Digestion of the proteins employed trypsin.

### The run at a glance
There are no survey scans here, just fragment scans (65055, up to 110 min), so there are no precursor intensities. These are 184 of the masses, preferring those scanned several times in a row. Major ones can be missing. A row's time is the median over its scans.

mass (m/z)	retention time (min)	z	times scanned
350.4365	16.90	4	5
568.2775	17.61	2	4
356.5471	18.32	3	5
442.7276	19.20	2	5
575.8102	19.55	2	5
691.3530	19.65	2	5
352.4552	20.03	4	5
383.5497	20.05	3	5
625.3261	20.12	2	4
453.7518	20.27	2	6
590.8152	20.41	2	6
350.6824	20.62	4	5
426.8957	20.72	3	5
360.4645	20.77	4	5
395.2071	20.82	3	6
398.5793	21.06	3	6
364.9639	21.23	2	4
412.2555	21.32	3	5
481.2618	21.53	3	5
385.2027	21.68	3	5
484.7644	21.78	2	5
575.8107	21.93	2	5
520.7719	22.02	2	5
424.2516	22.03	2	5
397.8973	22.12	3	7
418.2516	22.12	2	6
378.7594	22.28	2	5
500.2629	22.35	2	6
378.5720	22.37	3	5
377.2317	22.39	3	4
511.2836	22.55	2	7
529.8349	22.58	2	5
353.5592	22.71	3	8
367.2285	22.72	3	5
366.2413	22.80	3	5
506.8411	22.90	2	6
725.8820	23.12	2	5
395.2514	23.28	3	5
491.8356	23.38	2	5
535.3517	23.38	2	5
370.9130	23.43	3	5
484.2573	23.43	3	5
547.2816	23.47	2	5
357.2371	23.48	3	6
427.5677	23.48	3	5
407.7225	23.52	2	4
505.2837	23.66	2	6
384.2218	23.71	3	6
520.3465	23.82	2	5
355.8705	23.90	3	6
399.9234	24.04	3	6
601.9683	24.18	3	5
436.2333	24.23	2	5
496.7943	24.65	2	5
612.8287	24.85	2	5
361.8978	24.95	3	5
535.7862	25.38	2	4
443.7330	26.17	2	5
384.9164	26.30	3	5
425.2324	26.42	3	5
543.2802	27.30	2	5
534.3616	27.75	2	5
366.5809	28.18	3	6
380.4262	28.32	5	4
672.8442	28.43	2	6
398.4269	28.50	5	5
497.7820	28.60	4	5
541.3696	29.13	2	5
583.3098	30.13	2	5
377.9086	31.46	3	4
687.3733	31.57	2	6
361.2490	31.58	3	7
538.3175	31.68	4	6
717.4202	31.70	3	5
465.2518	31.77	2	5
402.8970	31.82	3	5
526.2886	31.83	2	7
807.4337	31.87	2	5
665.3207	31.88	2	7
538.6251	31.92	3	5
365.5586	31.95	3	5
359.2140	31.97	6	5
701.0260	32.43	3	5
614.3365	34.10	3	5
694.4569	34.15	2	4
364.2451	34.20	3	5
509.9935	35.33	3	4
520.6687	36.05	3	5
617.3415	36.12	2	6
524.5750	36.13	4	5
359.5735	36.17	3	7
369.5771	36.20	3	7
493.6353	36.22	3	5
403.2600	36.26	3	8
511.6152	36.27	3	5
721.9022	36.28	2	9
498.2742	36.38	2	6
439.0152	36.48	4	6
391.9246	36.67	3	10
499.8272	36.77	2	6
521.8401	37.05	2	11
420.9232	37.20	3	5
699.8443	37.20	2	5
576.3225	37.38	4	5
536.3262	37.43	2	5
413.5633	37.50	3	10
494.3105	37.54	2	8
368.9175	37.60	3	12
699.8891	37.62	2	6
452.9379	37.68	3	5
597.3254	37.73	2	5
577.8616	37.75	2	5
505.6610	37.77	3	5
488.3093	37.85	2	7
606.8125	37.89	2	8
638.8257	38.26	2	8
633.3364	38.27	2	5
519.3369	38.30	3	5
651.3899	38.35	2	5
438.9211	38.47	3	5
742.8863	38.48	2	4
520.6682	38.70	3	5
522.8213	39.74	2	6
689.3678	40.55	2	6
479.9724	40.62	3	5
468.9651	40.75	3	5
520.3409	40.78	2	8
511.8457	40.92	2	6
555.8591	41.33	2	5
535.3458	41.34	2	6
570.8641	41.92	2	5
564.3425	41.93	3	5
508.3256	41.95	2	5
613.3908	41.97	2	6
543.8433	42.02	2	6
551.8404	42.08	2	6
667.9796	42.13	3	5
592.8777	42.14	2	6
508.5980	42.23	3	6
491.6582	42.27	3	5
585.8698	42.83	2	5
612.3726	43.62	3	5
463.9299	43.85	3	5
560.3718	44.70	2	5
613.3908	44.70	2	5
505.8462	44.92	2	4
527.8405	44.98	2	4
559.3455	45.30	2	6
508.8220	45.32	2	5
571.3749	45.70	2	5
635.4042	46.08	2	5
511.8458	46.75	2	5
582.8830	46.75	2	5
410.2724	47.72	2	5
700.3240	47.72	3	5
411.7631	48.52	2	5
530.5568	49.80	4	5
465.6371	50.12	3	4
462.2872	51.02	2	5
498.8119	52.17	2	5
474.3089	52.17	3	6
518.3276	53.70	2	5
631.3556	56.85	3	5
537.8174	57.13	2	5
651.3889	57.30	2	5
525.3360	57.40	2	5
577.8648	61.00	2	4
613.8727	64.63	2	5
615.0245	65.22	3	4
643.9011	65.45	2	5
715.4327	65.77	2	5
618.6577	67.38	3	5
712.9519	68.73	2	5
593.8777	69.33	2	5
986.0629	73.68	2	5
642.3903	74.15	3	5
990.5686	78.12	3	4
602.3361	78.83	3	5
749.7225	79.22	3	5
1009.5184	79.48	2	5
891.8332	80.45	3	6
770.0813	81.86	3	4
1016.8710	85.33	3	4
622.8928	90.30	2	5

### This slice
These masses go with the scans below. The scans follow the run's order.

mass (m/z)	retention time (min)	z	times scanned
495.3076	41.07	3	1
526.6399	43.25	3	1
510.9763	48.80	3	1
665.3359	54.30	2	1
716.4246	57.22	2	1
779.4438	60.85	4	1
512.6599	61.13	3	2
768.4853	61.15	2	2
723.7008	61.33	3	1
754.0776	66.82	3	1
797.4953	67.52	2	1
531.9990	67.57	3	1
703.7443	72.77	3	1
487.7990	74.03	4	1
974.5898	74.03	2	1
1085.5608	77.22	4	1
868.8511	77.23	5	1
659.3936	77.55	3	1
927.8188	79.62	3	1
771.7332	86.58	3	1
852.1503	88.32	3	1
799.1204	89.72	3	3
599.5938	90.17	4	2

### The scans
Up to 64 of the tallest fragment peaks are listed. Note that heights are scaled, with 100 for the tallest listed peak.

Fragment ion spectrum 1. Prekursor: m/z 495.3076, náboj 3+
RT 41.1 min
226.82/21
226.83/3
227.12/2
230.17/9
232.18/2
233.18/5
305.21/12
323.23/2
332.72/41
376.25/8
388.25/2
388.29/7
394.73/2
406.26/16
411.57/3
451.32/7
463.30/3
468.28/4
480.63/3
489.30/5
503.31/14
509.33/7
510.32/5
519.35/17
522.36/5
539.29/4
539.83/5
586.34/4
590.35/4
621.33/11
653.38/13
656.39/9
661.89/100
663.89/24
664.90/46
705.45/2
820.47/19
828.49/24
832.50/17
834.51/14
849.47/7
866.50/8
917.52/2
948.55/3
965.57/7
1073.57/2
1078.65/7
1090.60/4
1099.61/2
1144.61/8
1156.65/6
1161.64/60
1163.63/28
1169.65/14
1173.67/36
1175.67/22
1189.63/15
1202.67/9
Fragment matches: 332.72 is y3^2, 866.50 is y5, 965.57 is y6, 1078.65 is y7, 539.83 is y7^2, 406.26 is b1, 519.35 is b2, 705.45 is b4, 820.47 is b5, 849.47 is y5-NH3, 948.55 is y6-NH3, 489.30 is p-H2O^3, 305.21 is tag ion
Top hit: (tmtpro)-TIVSDK(tmtpro)GR
Confidence: firm, 99%

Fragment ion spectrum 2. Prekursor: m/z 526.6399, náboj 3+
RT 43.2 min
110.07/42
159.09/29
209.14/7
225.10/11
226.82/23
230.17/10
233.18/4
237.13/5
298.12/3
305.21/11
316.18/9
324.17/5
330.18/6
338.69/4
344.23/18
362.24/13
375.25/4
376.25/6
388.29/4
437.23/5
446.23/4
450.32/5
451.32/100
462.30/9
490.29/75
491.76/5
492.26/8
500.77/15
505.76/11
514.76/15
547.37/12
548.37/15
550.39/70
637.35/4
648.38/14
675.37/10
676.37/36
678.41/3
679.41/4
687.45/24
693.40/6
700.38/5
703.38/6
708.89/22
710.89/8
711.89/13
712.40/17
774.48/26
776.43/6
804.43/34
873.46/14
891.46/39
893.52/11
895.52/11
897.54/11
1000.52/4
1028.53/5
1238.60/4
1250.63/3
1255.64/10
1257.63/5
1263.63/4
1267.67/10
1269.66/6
Fragment matches: 451.32 is y1, 550.39 is y2, 687.45 is y3, 344.23 is y3^2, 774.48 is y4, 362.24 is b1, 490.29 is b2, 676.37 is b3, 804.43 is b4, 891.46 is b5, 1028.53 is b6, 514.76 is b6^2, 873.46 is b5-H2O, 505.76 is b6-H2O^2, 462.30 is a2, 648.38 is a3, 776.43 is a4, 209.14 is int. HV-CO, 225.10 is int. SH, 237.13 is int. HV, 324.17 is int. SHV, 110.07 is imm. H, 159.09 is imm. W, 305.21 is tag ion
Top hit: (tmtpro)-GQWQSHVK(tmtpro)
Confidence: firm, 99%

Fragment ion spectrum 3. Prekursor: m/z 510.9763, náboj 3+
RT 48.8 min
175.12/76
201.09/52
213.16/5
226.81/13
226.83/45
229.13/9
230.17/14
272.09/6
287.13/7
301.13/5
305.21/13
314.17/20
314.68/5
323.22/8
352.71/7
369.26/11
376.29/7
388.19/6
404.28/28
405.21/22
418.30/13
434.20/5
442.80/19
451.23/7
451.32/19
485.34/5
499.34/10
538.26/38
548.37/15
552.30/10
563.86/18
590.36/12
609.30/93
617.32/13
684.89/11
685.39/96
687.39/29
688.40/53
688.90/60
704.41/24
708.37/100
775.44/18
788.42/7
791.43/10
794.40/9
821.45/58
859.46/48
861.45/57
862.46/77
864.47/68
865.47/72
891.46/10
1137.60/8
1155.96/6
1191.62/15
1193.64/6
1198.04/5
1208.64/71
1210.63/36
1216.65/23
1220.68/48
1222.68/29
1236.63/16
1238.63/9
Fragment matches: 175.12 is y1, 405.21 is y3, 794.40 is y6, 369.26 is b1^2, 442.80 is b2^2, 499.34 is b3^2, 563.86 is b4^2, 287.13 is y2-NH3, 388.19 is y3-NH3, 305.21 is tag ion
Top hit: (tmtpro)-K(tmtpro)FIETER
Confidence: good, 90%

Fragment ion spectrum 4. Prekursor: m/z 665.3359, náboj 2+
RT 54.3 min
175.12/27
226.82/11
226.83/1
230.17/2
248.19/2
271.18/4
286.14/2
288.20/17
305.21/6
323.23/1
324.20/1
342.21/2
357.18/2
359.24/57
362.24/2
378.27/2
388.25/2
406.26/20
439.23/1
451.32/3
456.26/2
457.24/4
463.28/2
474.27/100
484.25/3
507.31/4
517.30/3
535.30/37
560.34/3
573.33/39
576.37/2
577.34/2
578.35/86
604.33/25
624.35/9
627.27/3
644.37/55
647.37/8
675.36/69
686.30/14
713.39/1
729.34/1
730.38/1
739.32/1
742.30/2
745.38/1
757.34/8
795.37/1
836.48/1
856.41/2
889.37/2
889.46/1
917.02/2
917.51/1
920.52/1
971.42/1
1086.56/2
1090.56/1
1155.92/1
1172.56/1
Fragment matches: 175.12 is y1, 288.20 is y2, 359.24 is y3, 474.27 is y4, 573.33 is y5, 644.37 is y6, 795.37 is y7, 406.26 is b1, 535.30 is b2, 686.30 is b3, 757.34 is b4, 856.41 is b5, 271.18 is y2-NH3, 342.21 is y3-NH3, 456.26 is y4-H2O, 457.24 is y4-NH3, 517.30 is b2-H2O, 739.32 is b4-H2O, 378.27 is a1, 507.31 is a2, 729.34 is a4, 286.14 is int. AVD, 357.18 is int. AVDA, 305.21 is tag ion
Top hit: (tmtpro)-TEC(triox)AVDAIR
Confidence: good, 90%

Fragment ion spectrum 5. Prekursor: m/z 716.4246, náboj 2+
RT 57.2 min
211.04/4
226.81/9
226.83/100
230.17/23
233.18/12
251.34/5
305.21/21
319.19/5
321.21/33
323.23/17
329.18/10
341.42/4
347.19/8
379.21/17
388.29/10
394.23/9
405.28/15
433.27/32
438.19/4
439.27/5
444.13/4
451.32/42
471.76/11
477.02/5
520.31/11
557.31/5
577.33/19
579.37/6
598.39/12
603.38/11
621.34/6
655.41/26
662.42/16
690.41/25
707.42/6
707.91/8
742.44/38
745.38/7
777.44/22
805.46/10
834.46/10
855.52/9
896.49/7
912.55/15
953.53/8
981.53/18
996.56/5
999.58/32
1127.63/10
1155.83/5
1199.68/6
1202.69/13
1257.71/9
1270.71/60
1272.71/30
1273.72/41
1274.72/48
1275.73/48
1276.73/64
Fragment matches: 451.32 is y1, 598.39 is y2, 655.41 is y3, 742.44 is y4, 855.52 is y5, 912.55 is y6, 999.58 is y7, 433.27 is b1, 520.31 is b2, 577.33 is b3, 690.41 is b4, 777.44 is b5, 834.46 is b6, 981.53 is b7, 405.28 is a1, 662.42 is a4, 707.42 is p-H2O^2, 707.91 is p-NH3^2, 305.21 is tag ion
Top hit: (tmtpro)-QSGLSGFK(tmtpro)
Confidence: firm, 99%

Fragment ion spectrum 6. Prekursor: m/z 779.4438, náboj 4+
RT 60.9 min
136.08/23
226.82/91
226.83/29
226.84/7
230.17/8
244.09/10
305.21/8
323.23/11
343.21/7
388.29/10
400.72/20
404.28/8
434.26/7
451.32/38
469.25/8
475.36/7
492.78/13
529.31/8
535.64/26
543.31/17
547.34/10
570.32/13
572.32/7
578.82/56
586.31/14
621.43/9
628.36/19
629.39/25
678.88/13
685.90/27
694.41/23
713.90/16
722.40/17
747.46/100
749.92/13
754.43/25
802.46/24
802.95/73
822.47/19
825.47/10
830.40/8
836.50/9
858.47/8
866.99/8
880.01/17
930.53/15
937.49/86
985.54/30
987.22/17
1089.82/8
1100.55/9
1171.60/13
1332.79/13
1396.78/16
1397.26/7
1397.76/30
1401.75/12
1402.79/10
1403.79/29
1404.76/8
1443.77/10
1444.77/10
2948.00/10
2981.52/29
Fragment matches: 451.32 is y1, 825.47 is y5, 629.39 is y6^2, 836.50 is y10^2, 880.01 is y11^2, 930.53 is y12^2, 343.21 is b3^2, 400.72 is b4^2, 492.78 is b6^2, 543.31 is b7^2, 578.82 is b8^2, 628.36 is b9^2, 678.88 is b10^2, 1443.77 is b11, 722.40 is b11^2, 822.47 is b13^2, 713.90 is b11-NH3^2, 305.21 is tag ion, 1444.77 is b11+i
Top hit: (tmtpro)-RSHDALTAVTSLSVDK(tmtpro)TSGEK(tmtpro)
Confidence: firm, 99%

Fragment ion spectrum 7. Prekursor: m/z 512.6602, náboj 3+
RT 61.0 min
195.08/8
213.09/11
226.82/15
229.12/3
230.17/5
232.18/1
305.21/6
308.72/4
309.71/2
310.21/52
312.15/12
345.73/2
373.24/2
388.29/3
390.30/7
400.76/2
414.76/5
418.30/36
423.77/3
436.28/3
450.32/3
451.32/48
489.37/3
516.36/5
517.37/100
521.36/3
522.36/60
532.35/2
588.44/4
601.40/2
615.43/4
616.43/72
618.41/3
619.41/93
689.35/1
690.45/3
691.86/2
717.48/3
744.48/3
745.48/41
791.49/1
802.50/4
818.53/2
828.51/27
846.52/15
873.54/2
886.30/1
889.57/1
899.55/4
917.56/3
Fragment matches: 451.32 is y1, 522.36 is y2, 619.41 is y3, 310.21 is y3^2, 690.45 is y4, 345.73 is y4^2, 791.49 is y5, 418.30 is b1, 517.37 is b2, 616.43 is b3, 745.48 is b4, 846.52 is b5, 917.56 is b6, 601.40 is y3-H2O, 828.51 is b5-H2O, 899.55 is b6-H2O, 390.30 is a1, 489.37 is a2, 588.44 is a3, 717.48 is a4, 818.53 is a5, 889.57 is a6, 229.12 is int. VE, 305.21 is tag ion
Top hit: (tmtpro)-LVVETAPAK(tmtpro)
Confidence: firm, 99%

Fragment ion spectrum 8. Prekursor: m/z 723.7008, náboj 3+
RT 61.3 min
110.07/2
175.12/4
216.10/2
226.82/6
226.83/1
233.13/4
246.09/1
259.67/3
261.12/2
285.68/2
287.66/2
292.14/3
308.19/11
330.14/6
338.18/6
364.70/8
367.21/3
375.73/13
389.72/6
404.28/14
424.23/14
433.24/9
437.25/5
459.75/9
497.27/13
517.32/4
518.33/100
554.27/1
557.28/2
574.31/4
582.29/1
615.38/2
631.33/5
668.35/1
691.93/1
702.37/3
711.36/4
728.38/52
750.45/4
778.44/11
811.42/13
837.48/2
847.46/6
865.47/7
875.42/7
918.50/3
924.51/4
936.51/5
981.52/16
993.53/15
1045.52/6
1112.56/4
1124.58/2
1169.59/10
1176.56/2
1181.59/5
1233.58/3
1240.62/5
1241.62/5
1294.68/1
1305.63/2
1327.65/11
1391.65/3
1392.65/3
Fragment matches: 175.12 is y1, 338.18 is y2, 437.25 is y3, 574.31 is y4, 287.66 is y4^2, 631.33 is y5, 728.38 is y6, 364.70 is y6^2, 875.42 is y7, 1045.52 is y9, 1176.56 is y10, 1233.58 is y11, 1391.65 is y13, 404.28 is b1, 518.33 is b2, 615.38 is b3, 778.44 is b4, 865.47 is b5, 936.51 is b6, 993.53 is b7, 1124.58 is b8, 1181.59 is b9, 1294.68 is b10, 557.28 is y4-NH3, 711.36 is y6-NH3, 811.42 is y7-CH4SO, 924.51 is y8-CH4SO, 981.52 is y9-CH4SO, 1112.56 is y10-CH4SO, 1169.59 is y11-CH4SO, 1240.62 is y12-CH4SO, 1327.65 is y13-CH4SO, 847.46 is b5-H2O, 918.50 is b6-H2O, 750.45 is a4, 837.48 is a5, 702.37 is p-CH4SO^3, 216.10 is int. SAG, 233.13 is int. PY-CO, 246.09 is int. GMG, 261.12 is int. PY, 292.14 is int. PGH, 554.27 is int. PGHVY, 110.07 is imm. H, 1241.62 is y12-CH4SO+i, 1392.65 is y13+i
Top hit: (tmtpro)-VNPYSAGMGLM(ox)PGHVYR
Confidence: firm, 99%

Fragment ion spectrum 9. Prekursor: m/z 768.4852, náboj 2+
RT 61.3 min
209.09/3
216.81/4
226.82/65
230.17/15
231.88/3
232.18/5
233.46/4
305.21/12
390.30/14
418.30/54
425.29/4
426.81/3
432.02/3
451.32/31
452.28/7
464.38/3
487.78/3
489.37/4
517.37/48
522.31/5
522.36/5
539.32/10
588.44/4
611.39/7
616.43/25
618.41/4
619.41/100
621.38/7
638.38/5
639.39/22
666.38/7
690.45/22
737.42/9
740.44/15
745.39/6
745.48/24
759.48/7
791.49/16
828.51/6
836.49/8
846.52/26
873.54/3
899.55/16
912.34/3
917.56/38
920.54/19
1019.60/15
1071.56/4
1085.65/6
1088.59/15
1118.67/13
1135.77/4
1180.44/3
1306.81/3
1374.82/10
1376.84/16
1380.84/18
The same neutral mass as scan 7, at another charge and at about the same time. Shared peaks include that scan's b4, b5, b6, y1, y2, y3, y4 and y5.
Fragment matches: 451.32 is y1, 522.36 is y2, 619.41 is y3, 690.45 is y4, 791.49 is y5, 920.54 is y6, 1019.60 is y7, 1118.67 is y8, 418.30 is b1, 517.37 is b2, 616.43 is b3, 745.48 is b4, 846.52 is b5, 917.56 is b6, 1085.65 is b8, 828.51 is b5-H2O, 899.55 is b6-H2O, 390.30 is a1, 489.37 is a2, 588.44 is a3, 759.48 is p-H2O^2, 305.21 is tag ion
Top hit: (tmtpro)-LVVETAPAK(tmtpro)
Confidence: firm, 99%

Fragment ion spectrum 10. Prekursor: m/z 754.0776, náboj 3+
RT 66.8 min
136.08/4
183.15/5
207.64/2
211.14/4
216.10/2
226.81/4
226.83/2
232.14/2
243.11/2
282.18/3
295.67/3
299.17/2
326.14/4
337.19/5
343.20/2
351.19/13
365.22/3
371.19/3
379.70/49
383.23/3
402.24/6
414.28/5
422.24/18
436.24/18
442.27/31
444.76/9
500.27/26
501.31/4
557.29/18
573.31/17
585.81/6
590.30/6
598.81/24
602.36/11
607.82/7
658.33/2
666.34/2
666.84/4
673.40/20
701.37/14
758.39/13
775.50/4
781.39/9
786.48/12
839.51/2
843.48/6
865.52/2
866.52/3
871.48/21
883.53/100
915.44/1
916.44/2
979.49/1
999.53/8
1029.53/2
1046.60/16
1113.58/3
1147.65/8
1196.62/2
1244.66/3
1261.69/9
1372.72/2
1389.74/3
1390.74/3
Fragment matches: 232.14 is y2, 402.24 is y4, 501.31 is y5, 602.36 is y6, 673.40 is y7, 786.48 is y8, 883.53 is y9, 1046.60 is y10, 1147.65 is y11, 1261.69 is y12, 1389.74 is y13, 442.27 is b1, 573.31 is b2, 701.37 is b3, 351.19 is b3^2, 758.39 is b4, 379.70 is b4^2, 871.48 is b5, 436.24 is b5^2, 999.53 is b6, 500.27 is b6^2, 1113.58 is b7, 557.29 is b7^2, 607.82 is b8^2, 865.52 is y9-H2O, 1244.66 is y12-NH3, 1372.72 is y13-NH3, 371.19 is b4-NH3^2, 1196.62 is b8-H2O, 598.81 is b8-H2O^2, 414.28 is a1, 843.48 is a5, 183.15 is int. PL-CO, 211.14 is int. PL, 216.10 is int. NT, 243.11 is int. QN, 282.18 is int. PLA, 299.17 is int. QGL, 343.20 is int. ATVA, 383.23 is int. PLAT, 136.08 is imm. Y, 1390.74 is y13+i
Top hit: (tmtpro)-HMQGLQNTYPLATVAVGR
Confidence: firm, 99%

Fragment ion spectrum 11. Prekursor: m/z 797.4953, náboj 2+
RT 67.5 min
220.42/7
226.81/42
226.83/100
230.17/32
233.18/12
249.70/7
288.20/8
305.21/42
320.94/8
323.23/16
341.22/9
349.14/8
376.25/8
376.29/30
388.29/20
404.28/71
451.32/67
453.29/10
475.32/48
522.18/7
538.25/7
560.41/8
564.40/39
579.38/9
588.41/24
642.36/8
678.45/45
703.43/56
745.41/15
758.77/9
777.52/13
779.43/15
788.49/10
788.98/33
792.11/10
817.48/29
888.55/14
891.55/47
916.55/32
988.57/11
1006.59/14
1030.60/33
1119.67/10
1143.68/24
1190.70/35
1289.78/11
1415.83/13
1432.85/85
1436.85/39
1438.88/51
Fragment matches: 451.32 is y1, 564.40 is y2, 678.45 is y3, 777.52 is y4, 891.55 is y5, 1006.59 is y6, 1119.67 is y7, 1190.70 is y8, 404.28 is b1, 475.32 is b2, 588.41 is b3, 703.43 is b4, 817.48 is b5, 916.55 is b6, 1030.60 is b7, 1143.68 is b8, 988.57 is y6-H2O, 376.29 is a1, 560.41 is a3, 888.55 is a6, 788.49 is p-H2O^2, 788.98 is p-NH3^2, 305.21 is tag ion
Top hit: (tmtpro)-VALDNVNIK(tmtpro)
Confidence: firm, 99%

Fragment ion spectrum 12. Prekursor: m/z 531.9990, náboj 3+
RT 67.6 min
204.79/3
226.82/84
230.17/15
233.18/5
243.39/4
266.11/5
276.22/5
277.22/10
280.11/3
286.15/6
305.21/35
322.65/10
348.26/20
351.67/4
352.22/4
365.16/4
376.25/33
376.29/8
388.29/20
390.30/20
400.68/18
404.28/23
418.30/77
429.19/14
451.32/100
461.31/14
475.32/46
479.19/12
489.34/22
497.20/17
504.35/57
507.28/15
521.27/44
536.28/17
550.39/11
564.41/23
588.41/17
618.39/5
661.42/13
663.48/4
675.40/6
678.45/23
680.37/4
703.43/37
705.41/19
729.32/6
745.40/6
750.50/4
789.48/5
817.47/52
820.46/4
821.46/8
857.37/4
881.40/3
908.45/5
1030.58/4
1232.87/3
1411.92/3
The same neutral mass as scan 11, in a different charge state and at about the same time. The peaks in common include that scan's b2, b3, b4, b5, b7, y1, y2 and y3.
Fragment matches: 451.32 is y1, 564.41 is y2, 678.45 is y3, 404.28 is b1, 475.32 is b2, 588.41 is b3, 703.43 is b4, 817.47 is b5, 1030.58 is b7, 661.42 is y3-NH3, 376.29 is a1, 789.48 is a5, 305.21 is tag ion
Top hit: (tmtpro)-VALDNVNIK(tmtpro)
Confidence: firm, 99%

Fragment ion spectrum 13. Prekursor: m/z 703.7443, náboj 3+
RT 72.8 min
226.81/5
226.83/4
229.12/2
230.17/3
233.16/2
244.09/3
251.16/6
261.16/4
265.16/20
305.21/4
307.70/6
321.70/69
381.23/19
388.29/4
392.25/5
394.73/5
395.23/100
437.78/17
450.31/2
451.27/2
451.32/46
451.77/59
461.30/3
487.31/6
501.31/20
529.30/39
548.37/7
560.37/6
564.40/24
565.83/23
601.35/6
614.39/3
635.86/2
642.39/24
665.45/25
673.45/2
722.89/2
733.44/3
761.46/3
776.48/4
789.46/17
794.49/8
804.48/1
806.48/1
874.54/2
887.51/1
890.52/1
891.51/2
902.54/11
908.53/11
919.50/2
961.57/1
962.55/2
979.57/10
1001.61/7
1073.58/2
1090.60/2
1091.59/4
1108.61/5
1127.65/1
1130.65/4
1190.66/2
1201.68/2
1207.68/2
Fragment matches: 451.32 is y1, 564.40 is y2, 665.45 is y3, 794.49 is y4, 908.53 is y5, 979.57 is y6, 1108.61 is y7, 1207.68 is y8, 392.25 is b1, 529.30 is b2, 265.16 is b2^2, 642.39 is b3, 321.70 is b3^2, 789.46 is b4, 395.23 is b4^2, 902.54 is b5, 451.77 is b5^2, 1001.61 is b6, 501.31 is b6^2, 1130.65 is b7, 565.83 is b7^2, 1201.68 is b8, 601.35 is b8^2, 722.89 is b10^2, 776.48 is y4-H2O, 890.52 is y5-H2O, 891.51 is y5-NH3, 961.57 is y6-H2O, 962.55 is y6-NH3, 1090.60 is y7-H2O, 1091.59 is y7-NH3, 1190.66 is y8-NH3, 614.39 is a3, 761.46 is a4, 874.54 is a5, 229.12 is int. VE, 233.16 is int. LF-CO, 244.09 is int. NE, 261.16 is int. LF, 305.21 is tag ion
Top hit: (tmtpro)-SHLFLVEANETLK(tmtpro)
Confidence: firm, 99%

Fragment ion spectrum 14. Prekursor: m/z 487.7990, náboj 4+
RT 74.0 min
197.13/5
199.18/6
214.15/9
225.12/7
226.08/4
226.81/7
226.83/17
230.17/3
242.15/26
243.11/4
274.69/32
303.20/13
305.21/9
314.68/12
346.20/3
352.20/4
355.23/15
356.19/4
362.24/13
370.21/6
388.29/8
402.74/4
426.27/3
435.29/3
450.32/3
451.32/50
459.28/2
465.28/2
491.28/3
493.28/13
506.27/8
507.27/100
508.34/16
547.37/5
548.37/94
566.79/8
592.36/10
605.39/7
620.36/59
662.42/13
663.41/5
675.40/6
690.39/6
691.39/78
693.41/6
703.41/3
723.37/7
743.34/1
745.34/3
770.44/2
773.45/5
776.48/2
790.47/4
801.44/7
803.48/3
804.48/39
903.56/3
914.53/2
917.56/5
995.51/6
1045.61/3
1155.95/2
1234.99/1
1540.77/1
Fragment matches: 451.32 is y1, 548.37 is y2, 274.69 is y2^2, 662.42 is y3, 790.47 is y4, 903.56 is y5, 507.27 is b2, 620.36 is b3, 691.39 is b4, 804.48 is b5, 917.56 is b6, 1045.61 is b7, 773.45 is y4-NH3, 592.36 is a3, 776.48 is a5, 214.15 is int. IQ-CO, 242.15 is int. IQ, 243.11 is int. QN, 355.23 is int. LIQ, 356.19 is int. IQN, 370.21 is int. QIQ, 426.27 is int. ALIQ, 305.21 is tag ion
Top hit: (tmtpro)-SDIALIQIQNPK(tmtpro)
Confidence: firm, 99%

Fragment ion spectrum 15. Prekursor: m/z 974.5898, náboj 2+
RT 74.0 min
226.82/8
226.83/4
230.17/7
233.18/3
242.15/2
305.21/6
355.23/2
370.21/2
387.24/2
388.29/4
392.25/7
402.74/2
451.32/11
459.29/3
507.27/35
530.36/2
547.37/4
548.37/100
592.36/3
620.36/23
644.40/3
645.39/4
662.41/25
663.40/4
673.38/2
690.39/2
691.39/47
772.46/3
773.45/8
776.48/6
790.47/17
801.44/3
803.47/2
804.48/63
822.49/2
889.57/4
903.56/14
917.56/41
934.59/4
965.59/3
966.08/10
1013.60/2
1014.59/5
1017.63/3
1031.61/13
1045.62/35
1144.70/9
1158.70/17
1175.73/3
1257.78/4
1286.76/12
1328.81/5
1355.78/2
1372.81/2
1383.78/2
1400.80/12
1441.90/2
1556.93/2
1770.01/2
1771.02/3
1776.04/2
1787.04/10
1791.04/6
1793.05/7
Same neutral mass as scan 14, at another charge and at about the same time. The peaks in common include scan 14's b5, b6, b7, y1, y2, y3, y4 and y5.
Fragment matches: 451.32 is y1, 548.37 is y2, 662.41 is y3, 790.47 is y4, 903.56 is y5, 1031.61 is y6, 1144.70 is y7, 1257.78 is y8, 1328.81 is y9, 1441.90 is y10, 1556.93 is y11, 392.25 is b1, 507.27 is b2, 620.36 is b3, 691.39 is b4, 804.48 is b5, 917.56 is b6, 1045.62 is b7, 1158.70 is b8, 1286.76 is b9, 1400.80 is b10, 530.36 is y2-H2O, 644.40 is y3-H2O, 645.39 is y3-NH3, 772.46 is y4-H2O, 773.45 is y4-NH3, 1014.59 is y6-NH3, 673.38 is b4-H2O, 1383.78 is b10-NH3, 592.36 is a3, 776.48 is a5, 889.57 is a6, 1017.63 is a7, 1372.81 is a10, 965.59 is p-H2O^2, 966.08 is p-NH3^2, 242.15 is int. IQ, 355.23 is int. LIQ, 370.21 is int. QIQ, 305.21 is tag ion
Top hit: (tmtpro)-SDIALIQIQNPK(tmtpro)
Confidence: firm, 99%

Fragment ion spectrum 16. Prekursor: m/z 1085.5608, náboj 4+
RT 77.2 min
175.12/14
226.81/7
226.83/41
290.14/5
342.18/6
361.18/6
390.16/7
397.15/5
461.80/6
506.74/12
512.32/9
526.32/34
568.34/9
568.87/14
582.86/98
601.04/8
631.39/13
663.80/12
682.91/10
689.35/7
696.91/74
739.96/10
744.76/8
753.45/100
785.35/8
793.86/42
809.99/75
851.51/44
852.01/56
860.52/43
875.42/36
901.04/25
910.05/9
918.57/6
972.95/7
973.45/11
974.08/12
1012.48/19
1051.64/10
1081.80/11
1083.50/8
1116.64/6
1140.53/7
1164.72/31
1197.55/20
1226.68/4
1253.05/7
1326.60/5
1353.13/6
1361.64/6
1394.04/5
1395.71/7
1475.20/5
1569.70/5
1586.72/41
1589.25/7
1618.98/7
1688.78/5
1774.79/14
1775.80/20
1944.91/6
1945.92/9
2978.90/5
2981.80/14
Fragment matches: 175.12 is y1, 290.14 is y2, 361.18 is y3, 689.35 is y6, 875.42 is y8, 1012.48 is y9, 506.74 is y9^2, 1140.53 is y10, 1197.55 is y11, 1326.60 is y12, 663.80 is y12^2, 1586.72 is y14, 793.86 is y14^2, 1774.79 is y16, 1944.91 is y18, 972.95 is y18^2, 461.80 is b3^2, 1051.64 is b4, 526.32 is b4^2, 1164.72 is b5, 582.86 is b5^2, 631.39 is b6^2, 696.91 is b7^2, 753.45 is b8^2, 1618.98 is b9, 809.99 is b9^2, 860.52 is b10^2, 910.05 is b11^2, 974.08 is b12^2, 1116.64 is b15^2, 1226.68 is b17^2, 785.35 is y14-NH3^2, 851.51 is b10-H2O^2, 852.01 is b10-NH3^2, 901.04 is b11-H2O^2, 342.18 is int. LPM, 390.16 is int. PYE, 973.45 is y18^2+i, 1775.80 is y16+i, 1945.92 is y18+i
Top hit: (tmtpro)-K(tmtpro)GQELPMLITVQNNGYGISTPYEGQHGETNIADR
Confidence: firm, 99%

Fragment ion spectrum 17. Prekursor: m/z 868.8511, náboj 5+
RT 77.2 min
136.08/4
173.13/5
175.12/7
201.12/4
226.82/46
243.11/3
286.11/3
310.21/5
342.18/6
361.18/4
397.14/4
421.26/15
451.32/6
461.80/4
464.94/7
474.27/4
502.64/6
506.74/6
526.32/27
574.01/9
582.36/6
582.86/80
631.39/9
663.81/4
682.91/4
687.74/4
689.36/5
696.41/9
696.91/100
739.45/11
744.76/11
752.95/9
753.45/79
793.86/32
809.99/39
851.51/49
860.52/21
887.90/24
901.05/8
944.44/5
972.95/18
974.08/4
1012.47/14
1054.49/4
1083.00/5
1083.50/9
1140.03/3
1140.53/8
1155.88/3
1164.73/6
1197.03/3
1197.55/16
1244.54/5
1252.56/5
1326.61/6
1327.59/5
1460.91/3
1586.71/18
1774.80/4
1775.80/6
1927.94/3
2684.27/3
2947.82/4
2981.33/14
Fragment matches: 175.12 is y1, 361.18 is y3, 474.27 is y4, 689.36 is y6, 1012.47 is y9, 506.74 is y9^2, 1140.53 is y10, 1197.55 is y11, 1326.61 is y12, 663.81 is y12^2, 1586.71 is y14, 793.86 is y14^2, 1774.80 is y16, 887.90 is y16^2, 944.44 is y17^2, 972.95 is y18^2, 1054.49 is y19^2, 1083.00 is y20^2, 1140.03 is y21^2, 1197.03 is y22^2, 461.80 is b3^2, 526.32 is b4^2, 1164.73 is b5, 582.86 is b5^2, 631.39 is b6^2, 696.91 is b7^2, 753.45 is b8^2, 809.99 is b9^2, 860.52 is b10^2, 974.08 is b12^2, 1252.56 is y23-NH3^2, 851.51 is b10-H2O^2, 901.05 is b11-H2O^2, 173.13 is int. TV-CO, 201.12 is int. TV, 243.11 is int. QN, 286.11 is int. NNG, 342.18 is int. LPM, 136.08 is imm. Y, 1083.50 is y20^2+i, 1775.80 is y16+i
Top hit: (tmtpro)-K(tmtpro)GQELPMLITVQNNGYGISTPYEGQHGETNIADR selected as M+1
Confidence: firm, 98%

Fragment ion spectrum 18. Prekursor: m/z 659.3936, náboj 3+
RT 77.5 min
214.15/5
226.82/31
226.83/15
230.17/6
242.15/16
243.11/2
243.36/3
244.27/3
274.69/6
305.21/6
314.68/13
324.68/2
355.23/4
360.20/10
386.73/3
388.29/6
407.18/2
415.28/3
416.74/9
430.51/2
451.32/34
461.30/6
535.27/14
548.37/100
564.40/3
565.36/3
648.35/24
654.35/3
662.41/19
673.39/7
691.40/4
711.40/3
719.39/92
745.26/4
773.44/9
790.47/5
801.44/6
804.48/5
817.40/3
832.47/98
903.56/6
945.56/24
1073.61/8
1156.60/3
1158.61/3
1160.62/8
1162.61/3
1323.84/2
Against scan 14, the neutral mass is about 27.99 Da heavier. Recurring here: scan 14's y1, y2, y2^2, y3, y4 and y5. Shifted by that mass: scan 14's b2 to 535.27, b3 to 648.35, b4 to 719.39, b5 to 832.47, b6 to 945.56.
Fragment matches: 451.32 is y1, 548.37 is y2, 274.69 is y2^2, 662.41 is y3, 790.47 is y4, 903.56 is y5, 535.27 is b2, 648.35 is b3, 719.39 is b4, 832.47 is b5, 945.56 is b6, 1073.61 is b7, 773.44 is y4-NH3, 691.40 is a4, 804.48 is a5, 214.15 is int. IQ-CO, 242.15 is int. IQ, 243.11 is int. QN, 355.23 is int. LIQ, 305.21 is tag ion
Top hit: (tmtpro)-S(fo)DIALIQIQNPK(tmtpro)
Confidence: good, 90%

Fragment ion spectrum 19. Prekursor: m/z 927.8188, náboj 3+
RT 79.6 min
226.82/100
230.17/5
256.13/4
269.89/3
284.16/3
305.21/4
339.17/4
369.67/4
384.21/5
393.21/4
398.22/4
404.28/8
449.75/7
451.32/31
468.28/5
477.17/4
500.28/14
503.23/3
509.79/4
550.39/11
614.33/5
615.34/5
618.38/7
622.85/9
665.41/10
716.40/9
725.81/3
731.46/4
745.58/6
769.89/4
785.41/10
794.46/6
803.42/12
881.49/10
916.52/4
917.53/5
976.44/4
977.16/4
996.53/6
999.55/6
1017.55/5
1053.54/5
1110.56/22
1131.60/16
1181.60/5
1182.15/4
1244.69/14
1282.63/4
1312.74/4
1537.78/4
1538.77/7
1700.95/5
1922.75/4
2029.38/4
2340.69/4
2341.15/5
Fragment matches: 451.32 is y1, 550.39 is y2, 665.41 is y3, 794.46 is y4, 881.49 is y5, 996.53 is y6, 1053.54 is y7, 1110.56 is y8, 1181.60 is y9, 1282.63 is y10, 1537.78 is y13, 468.28 is b1, 615.34 is b2, 716.40 is b3, 803.42 is b4, 916.52 is b5, 1017.55 is b6, 1131.60 is b7, 1244.69 is b8, 785.41 is b4-H2O, 999.55 is b6-H2O, 256.13 is int. PAS, 305.21 is tag ion, 1538.77 is y13+i
Top hit: (tmtpro)-YFTSLTNLPASTAGGN(deam)SEDVK(tmtpro)
Confidence: firm, 98%

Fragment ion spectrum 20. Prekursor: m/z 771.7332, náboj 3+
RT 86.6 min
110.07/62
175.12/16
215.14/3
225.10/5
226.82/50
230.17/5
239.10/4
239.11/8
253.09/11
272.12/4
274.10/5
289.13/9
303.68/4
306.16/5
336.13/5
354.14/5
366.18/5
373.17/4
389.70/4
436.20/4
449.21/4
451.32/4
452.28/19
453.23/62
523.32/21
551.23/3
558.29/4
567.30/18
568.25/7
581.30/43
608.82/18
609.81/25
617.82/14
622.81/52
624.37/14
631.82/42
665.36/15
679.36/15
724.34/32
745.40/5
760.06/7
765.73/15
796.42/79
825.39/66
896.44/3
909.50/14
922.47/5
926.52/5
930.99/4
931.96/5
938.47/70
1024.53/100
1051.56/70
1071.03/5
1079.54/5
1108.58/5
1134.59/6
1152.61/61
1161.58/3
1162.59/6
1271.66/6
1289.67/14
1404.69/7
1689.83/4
Fragment matches: 175.12 is y1, 306.16 is y2, 453.23 is y3, 568.25 is y4, 724.34 is y6, 825.39 is y7, 938.47 is y8, 1051.56 is y9, 1152.61 is y10, 1289.67 is y11, 1404.69 is y12, 1689.83 is y15, 452.28 is b1, 523.32 is b2, 624.37 is b3, 796.42 is b5, 909.50 is b6, 1024.53 is b7, 1161.58 is b8, 581.30 is b8^2, 631.82 is b9^2, 930.99 is b15^2, 289.13 is y2-NH3, 436.20 is y3-NH3, 551.23 is y4-NH3, 1134.59 is y10-H2O, 1271.66 is y11-H2O, 622.81 is b9-H2O^2, 679.36 is b10-H2O^2, 765.73 is p-H2O^3, 215.14 is int. TL, 225.10 is int. DH-CO, 239.11 is int. HT, 253.09 is int. DH, 272.12 is int. GVD, 274.10 is int. TGD, 336.13 is int. DHT-H2O, 354.14 is int. DHT, 366.18 is int. IDH, 373.17 is int. TGVD, 110.07 is imm. H
Top hit: (tmtpro)-FATGDIDHTLLTGVDFMR
Confidence: firm, 99%

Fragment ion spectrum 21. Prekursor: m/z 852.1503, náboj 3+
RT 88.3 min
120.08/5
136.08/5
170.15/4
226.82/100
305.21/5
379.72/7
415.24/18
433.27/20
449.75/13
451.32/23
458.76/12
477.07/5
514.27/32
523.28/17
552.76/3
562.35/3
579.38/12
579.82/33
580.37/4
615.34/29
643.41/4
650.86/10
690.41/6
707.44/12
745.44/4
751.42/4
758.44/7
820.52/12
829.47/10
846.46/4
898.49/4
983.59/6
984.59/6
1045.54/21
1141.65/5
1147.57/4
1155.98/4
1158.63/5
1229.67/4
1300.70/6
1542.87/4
Fragment matches: 451.32 is y1, 579.38 is y2, 707.44 is y3, 820.52 is y4, 983.59 is y5, 1141.65 is y7, 433.27 is b1, 643.41 is b3, 758.44 is b4, 829.47 is b5, 1045.54 is b7, 1158.63 is b8, 1229.67 is b9, 1300.70 is b10, 562.35 is y2-NH3, 690.41 is y3-NH3, 898.49 is b6-H2O, 136.08 is imm. Y, 305.21 is tag ion, 984.59 is y5+i
Top hit: (tmtpro)-QPLDASELAALSAYIQQK(tmtpro)
Confidence: firm, 99%

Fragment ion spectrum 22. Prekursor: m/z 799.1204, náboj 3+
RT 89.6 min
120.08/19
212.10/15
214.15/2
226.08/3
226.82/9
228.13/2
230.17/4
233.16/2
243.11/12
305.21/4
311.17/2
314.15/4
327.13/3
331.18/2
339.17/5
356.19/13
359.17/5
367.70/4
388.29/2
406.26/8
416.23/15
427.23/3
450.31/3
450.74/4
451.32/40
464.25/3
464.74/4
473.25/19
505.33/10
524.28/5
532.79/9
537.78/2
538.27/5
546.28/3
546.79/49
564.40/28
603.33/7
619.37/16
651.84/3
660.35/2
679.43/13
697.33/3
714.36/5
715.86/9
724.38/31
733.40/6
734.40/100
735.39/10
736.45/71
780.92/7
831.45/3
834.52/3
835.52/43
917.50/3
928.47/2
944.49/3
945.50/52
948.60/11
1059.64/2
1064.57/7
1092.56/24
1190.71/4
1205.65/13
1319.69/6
Fragment matches: 451.32 is y1, 564.40 is y2, 679.43 is y3, 736.45 is y4, 835.52 is y5, 948.60 is y6, 1190.71 is y8, 406.26 is b1, 505.33 is b2, 619.37 is b3, 734.40 is b4, 831.45 is b5, 945.50 is b6, 1092.56 is b7, 1205.65 is b8, 1319.69 is b9, 1059.64 is y7-NH3, 928.47 is b6-NH3, 917.50 is a6, 1064.57 is a7, 212.10 is int. PN, 228.13 is int. LN, 243.11 is int. NQ, 327.13 is int. NDP, 356.19 is int. LNQ, 359.17 is int. PNF, 714.36 is int. PNFLNQ, 120.08 is imm. F, 305.21 is tag ion
Top hit: (tmtpro)-TVNDPNFLNQLVGDIK(tmtpro)
Confidence: firm, 99%

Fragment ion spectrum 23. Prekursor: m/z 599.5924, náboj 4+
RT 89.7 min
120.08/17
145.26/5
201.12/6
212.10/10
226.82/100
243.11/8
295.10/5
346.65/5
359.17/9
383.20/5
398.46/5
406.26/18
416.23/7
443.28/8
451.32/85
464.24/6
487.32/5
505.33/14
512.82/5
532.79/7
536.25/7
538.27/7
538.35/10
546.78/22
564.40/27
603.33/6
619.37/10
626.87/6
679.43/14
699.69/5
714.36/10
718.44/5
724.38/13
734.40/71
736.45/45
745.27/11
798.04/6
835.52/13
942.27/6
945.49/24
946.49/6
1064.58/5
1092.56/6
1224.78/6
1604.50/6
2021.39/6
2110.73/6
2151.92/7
The same neutral mass as scan 22, in a different charge state and at about the same time. Shared peaks include scan 22's b4, b6, b7, y1, y2, y3, y4 and y5.
Fragment matches: 451.32 is y1, 564.40 is y2, 679.43 is y3, 736.45 is y4, 835.52 is y5, 406.26 is b1, 505.33 is b2, 619.37 is b3, 734.40 is b4, 945.49 is b6, 1092.56 is b7, 718.44 is y4-H2O, 487.32 is b2-H2O, 212.10 is int. PN, 243.11 is int. NQ, 359.17 is int. PNF, 714.36 is int. PNFLNQ, 120.08 is imm. F
Top hit: (tmtpro)-TVNDPNFLNQLVGDIK(tmtpro)
Confidence: firm, 99%

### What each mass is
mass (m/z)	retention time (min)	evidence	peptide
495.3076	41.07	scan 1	(tmtpro)-TIVSDK(tmtpro)GR
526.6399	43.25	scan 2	(tmtpro)-GQWQSHVK(tmtpro)
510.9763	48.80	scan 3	(tmtpro)-K(tmtpro)FIETER
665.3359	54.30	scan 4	(tmtpro)-TEC(triox)AVDAIR
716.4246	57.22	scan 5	(tmtpro)-QSGLSGFK(tmtpro)
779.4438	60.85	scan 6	(tmtpro)-RSHDALTAVTSLSVDK(tmtpro)TSGEK(tmtpro)
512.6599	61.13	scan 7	(tmtpro)-LVVETAPAK(tmtpro)
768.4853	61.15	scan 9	(tmtpro)-LVVETAPAK(tmtpro)
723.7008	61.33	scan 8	(tmtpro)-VNPYSAGMGLM(ox)PGHVYR
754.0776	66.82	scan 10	(tmtpro)-HMQGLQNTYPLATVAVGR
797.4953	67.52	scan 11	(tmtpro)-VALDNVNIK(tmtpro)
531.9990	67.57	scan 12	(tmtpro)-VALDNVNIK(tmtpro)
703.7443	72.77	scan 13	(tmtpro)-SHLFLVEANETLK(tmtpro)
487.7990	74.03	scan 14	(tmtpro)-SDIALIQIQNPK(tmtpro)
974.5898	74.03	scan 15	(tmtpro)-SDIALIQIQNPK(tmtpro)
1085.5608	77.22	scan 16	(tmtpro)-K(tmtpro)GQELPMLITVQNNGYGISTPYEGQHGETNIADR
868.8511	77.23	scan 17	(tmtpro)-K(tmtpro)GQELPMLITVQNNGYGISTPYEGQHGETNIADR selected as M+1
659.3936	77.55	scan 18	(tmtpro)-S(fo)DIALIQIQNPK(tmtpro)
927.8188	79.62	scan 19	(tmtpro)-YFTSLTNLPASTAGGN(deam)SEDVK(tmtpro)
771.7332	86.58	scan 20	(tmtpro)-FATGDIDHTLLTGVDFMR
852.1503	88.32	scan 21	(tmtpro)-QPLDASELAALSAYIQQK(tmtpro)
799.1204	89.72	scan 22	(tmtpro)-TVNDPNFLNQLVGDIK(tmtpro)
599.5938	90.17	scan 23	(tmtpro)-TVNDPNFLNQLVGDIK(tmtpro)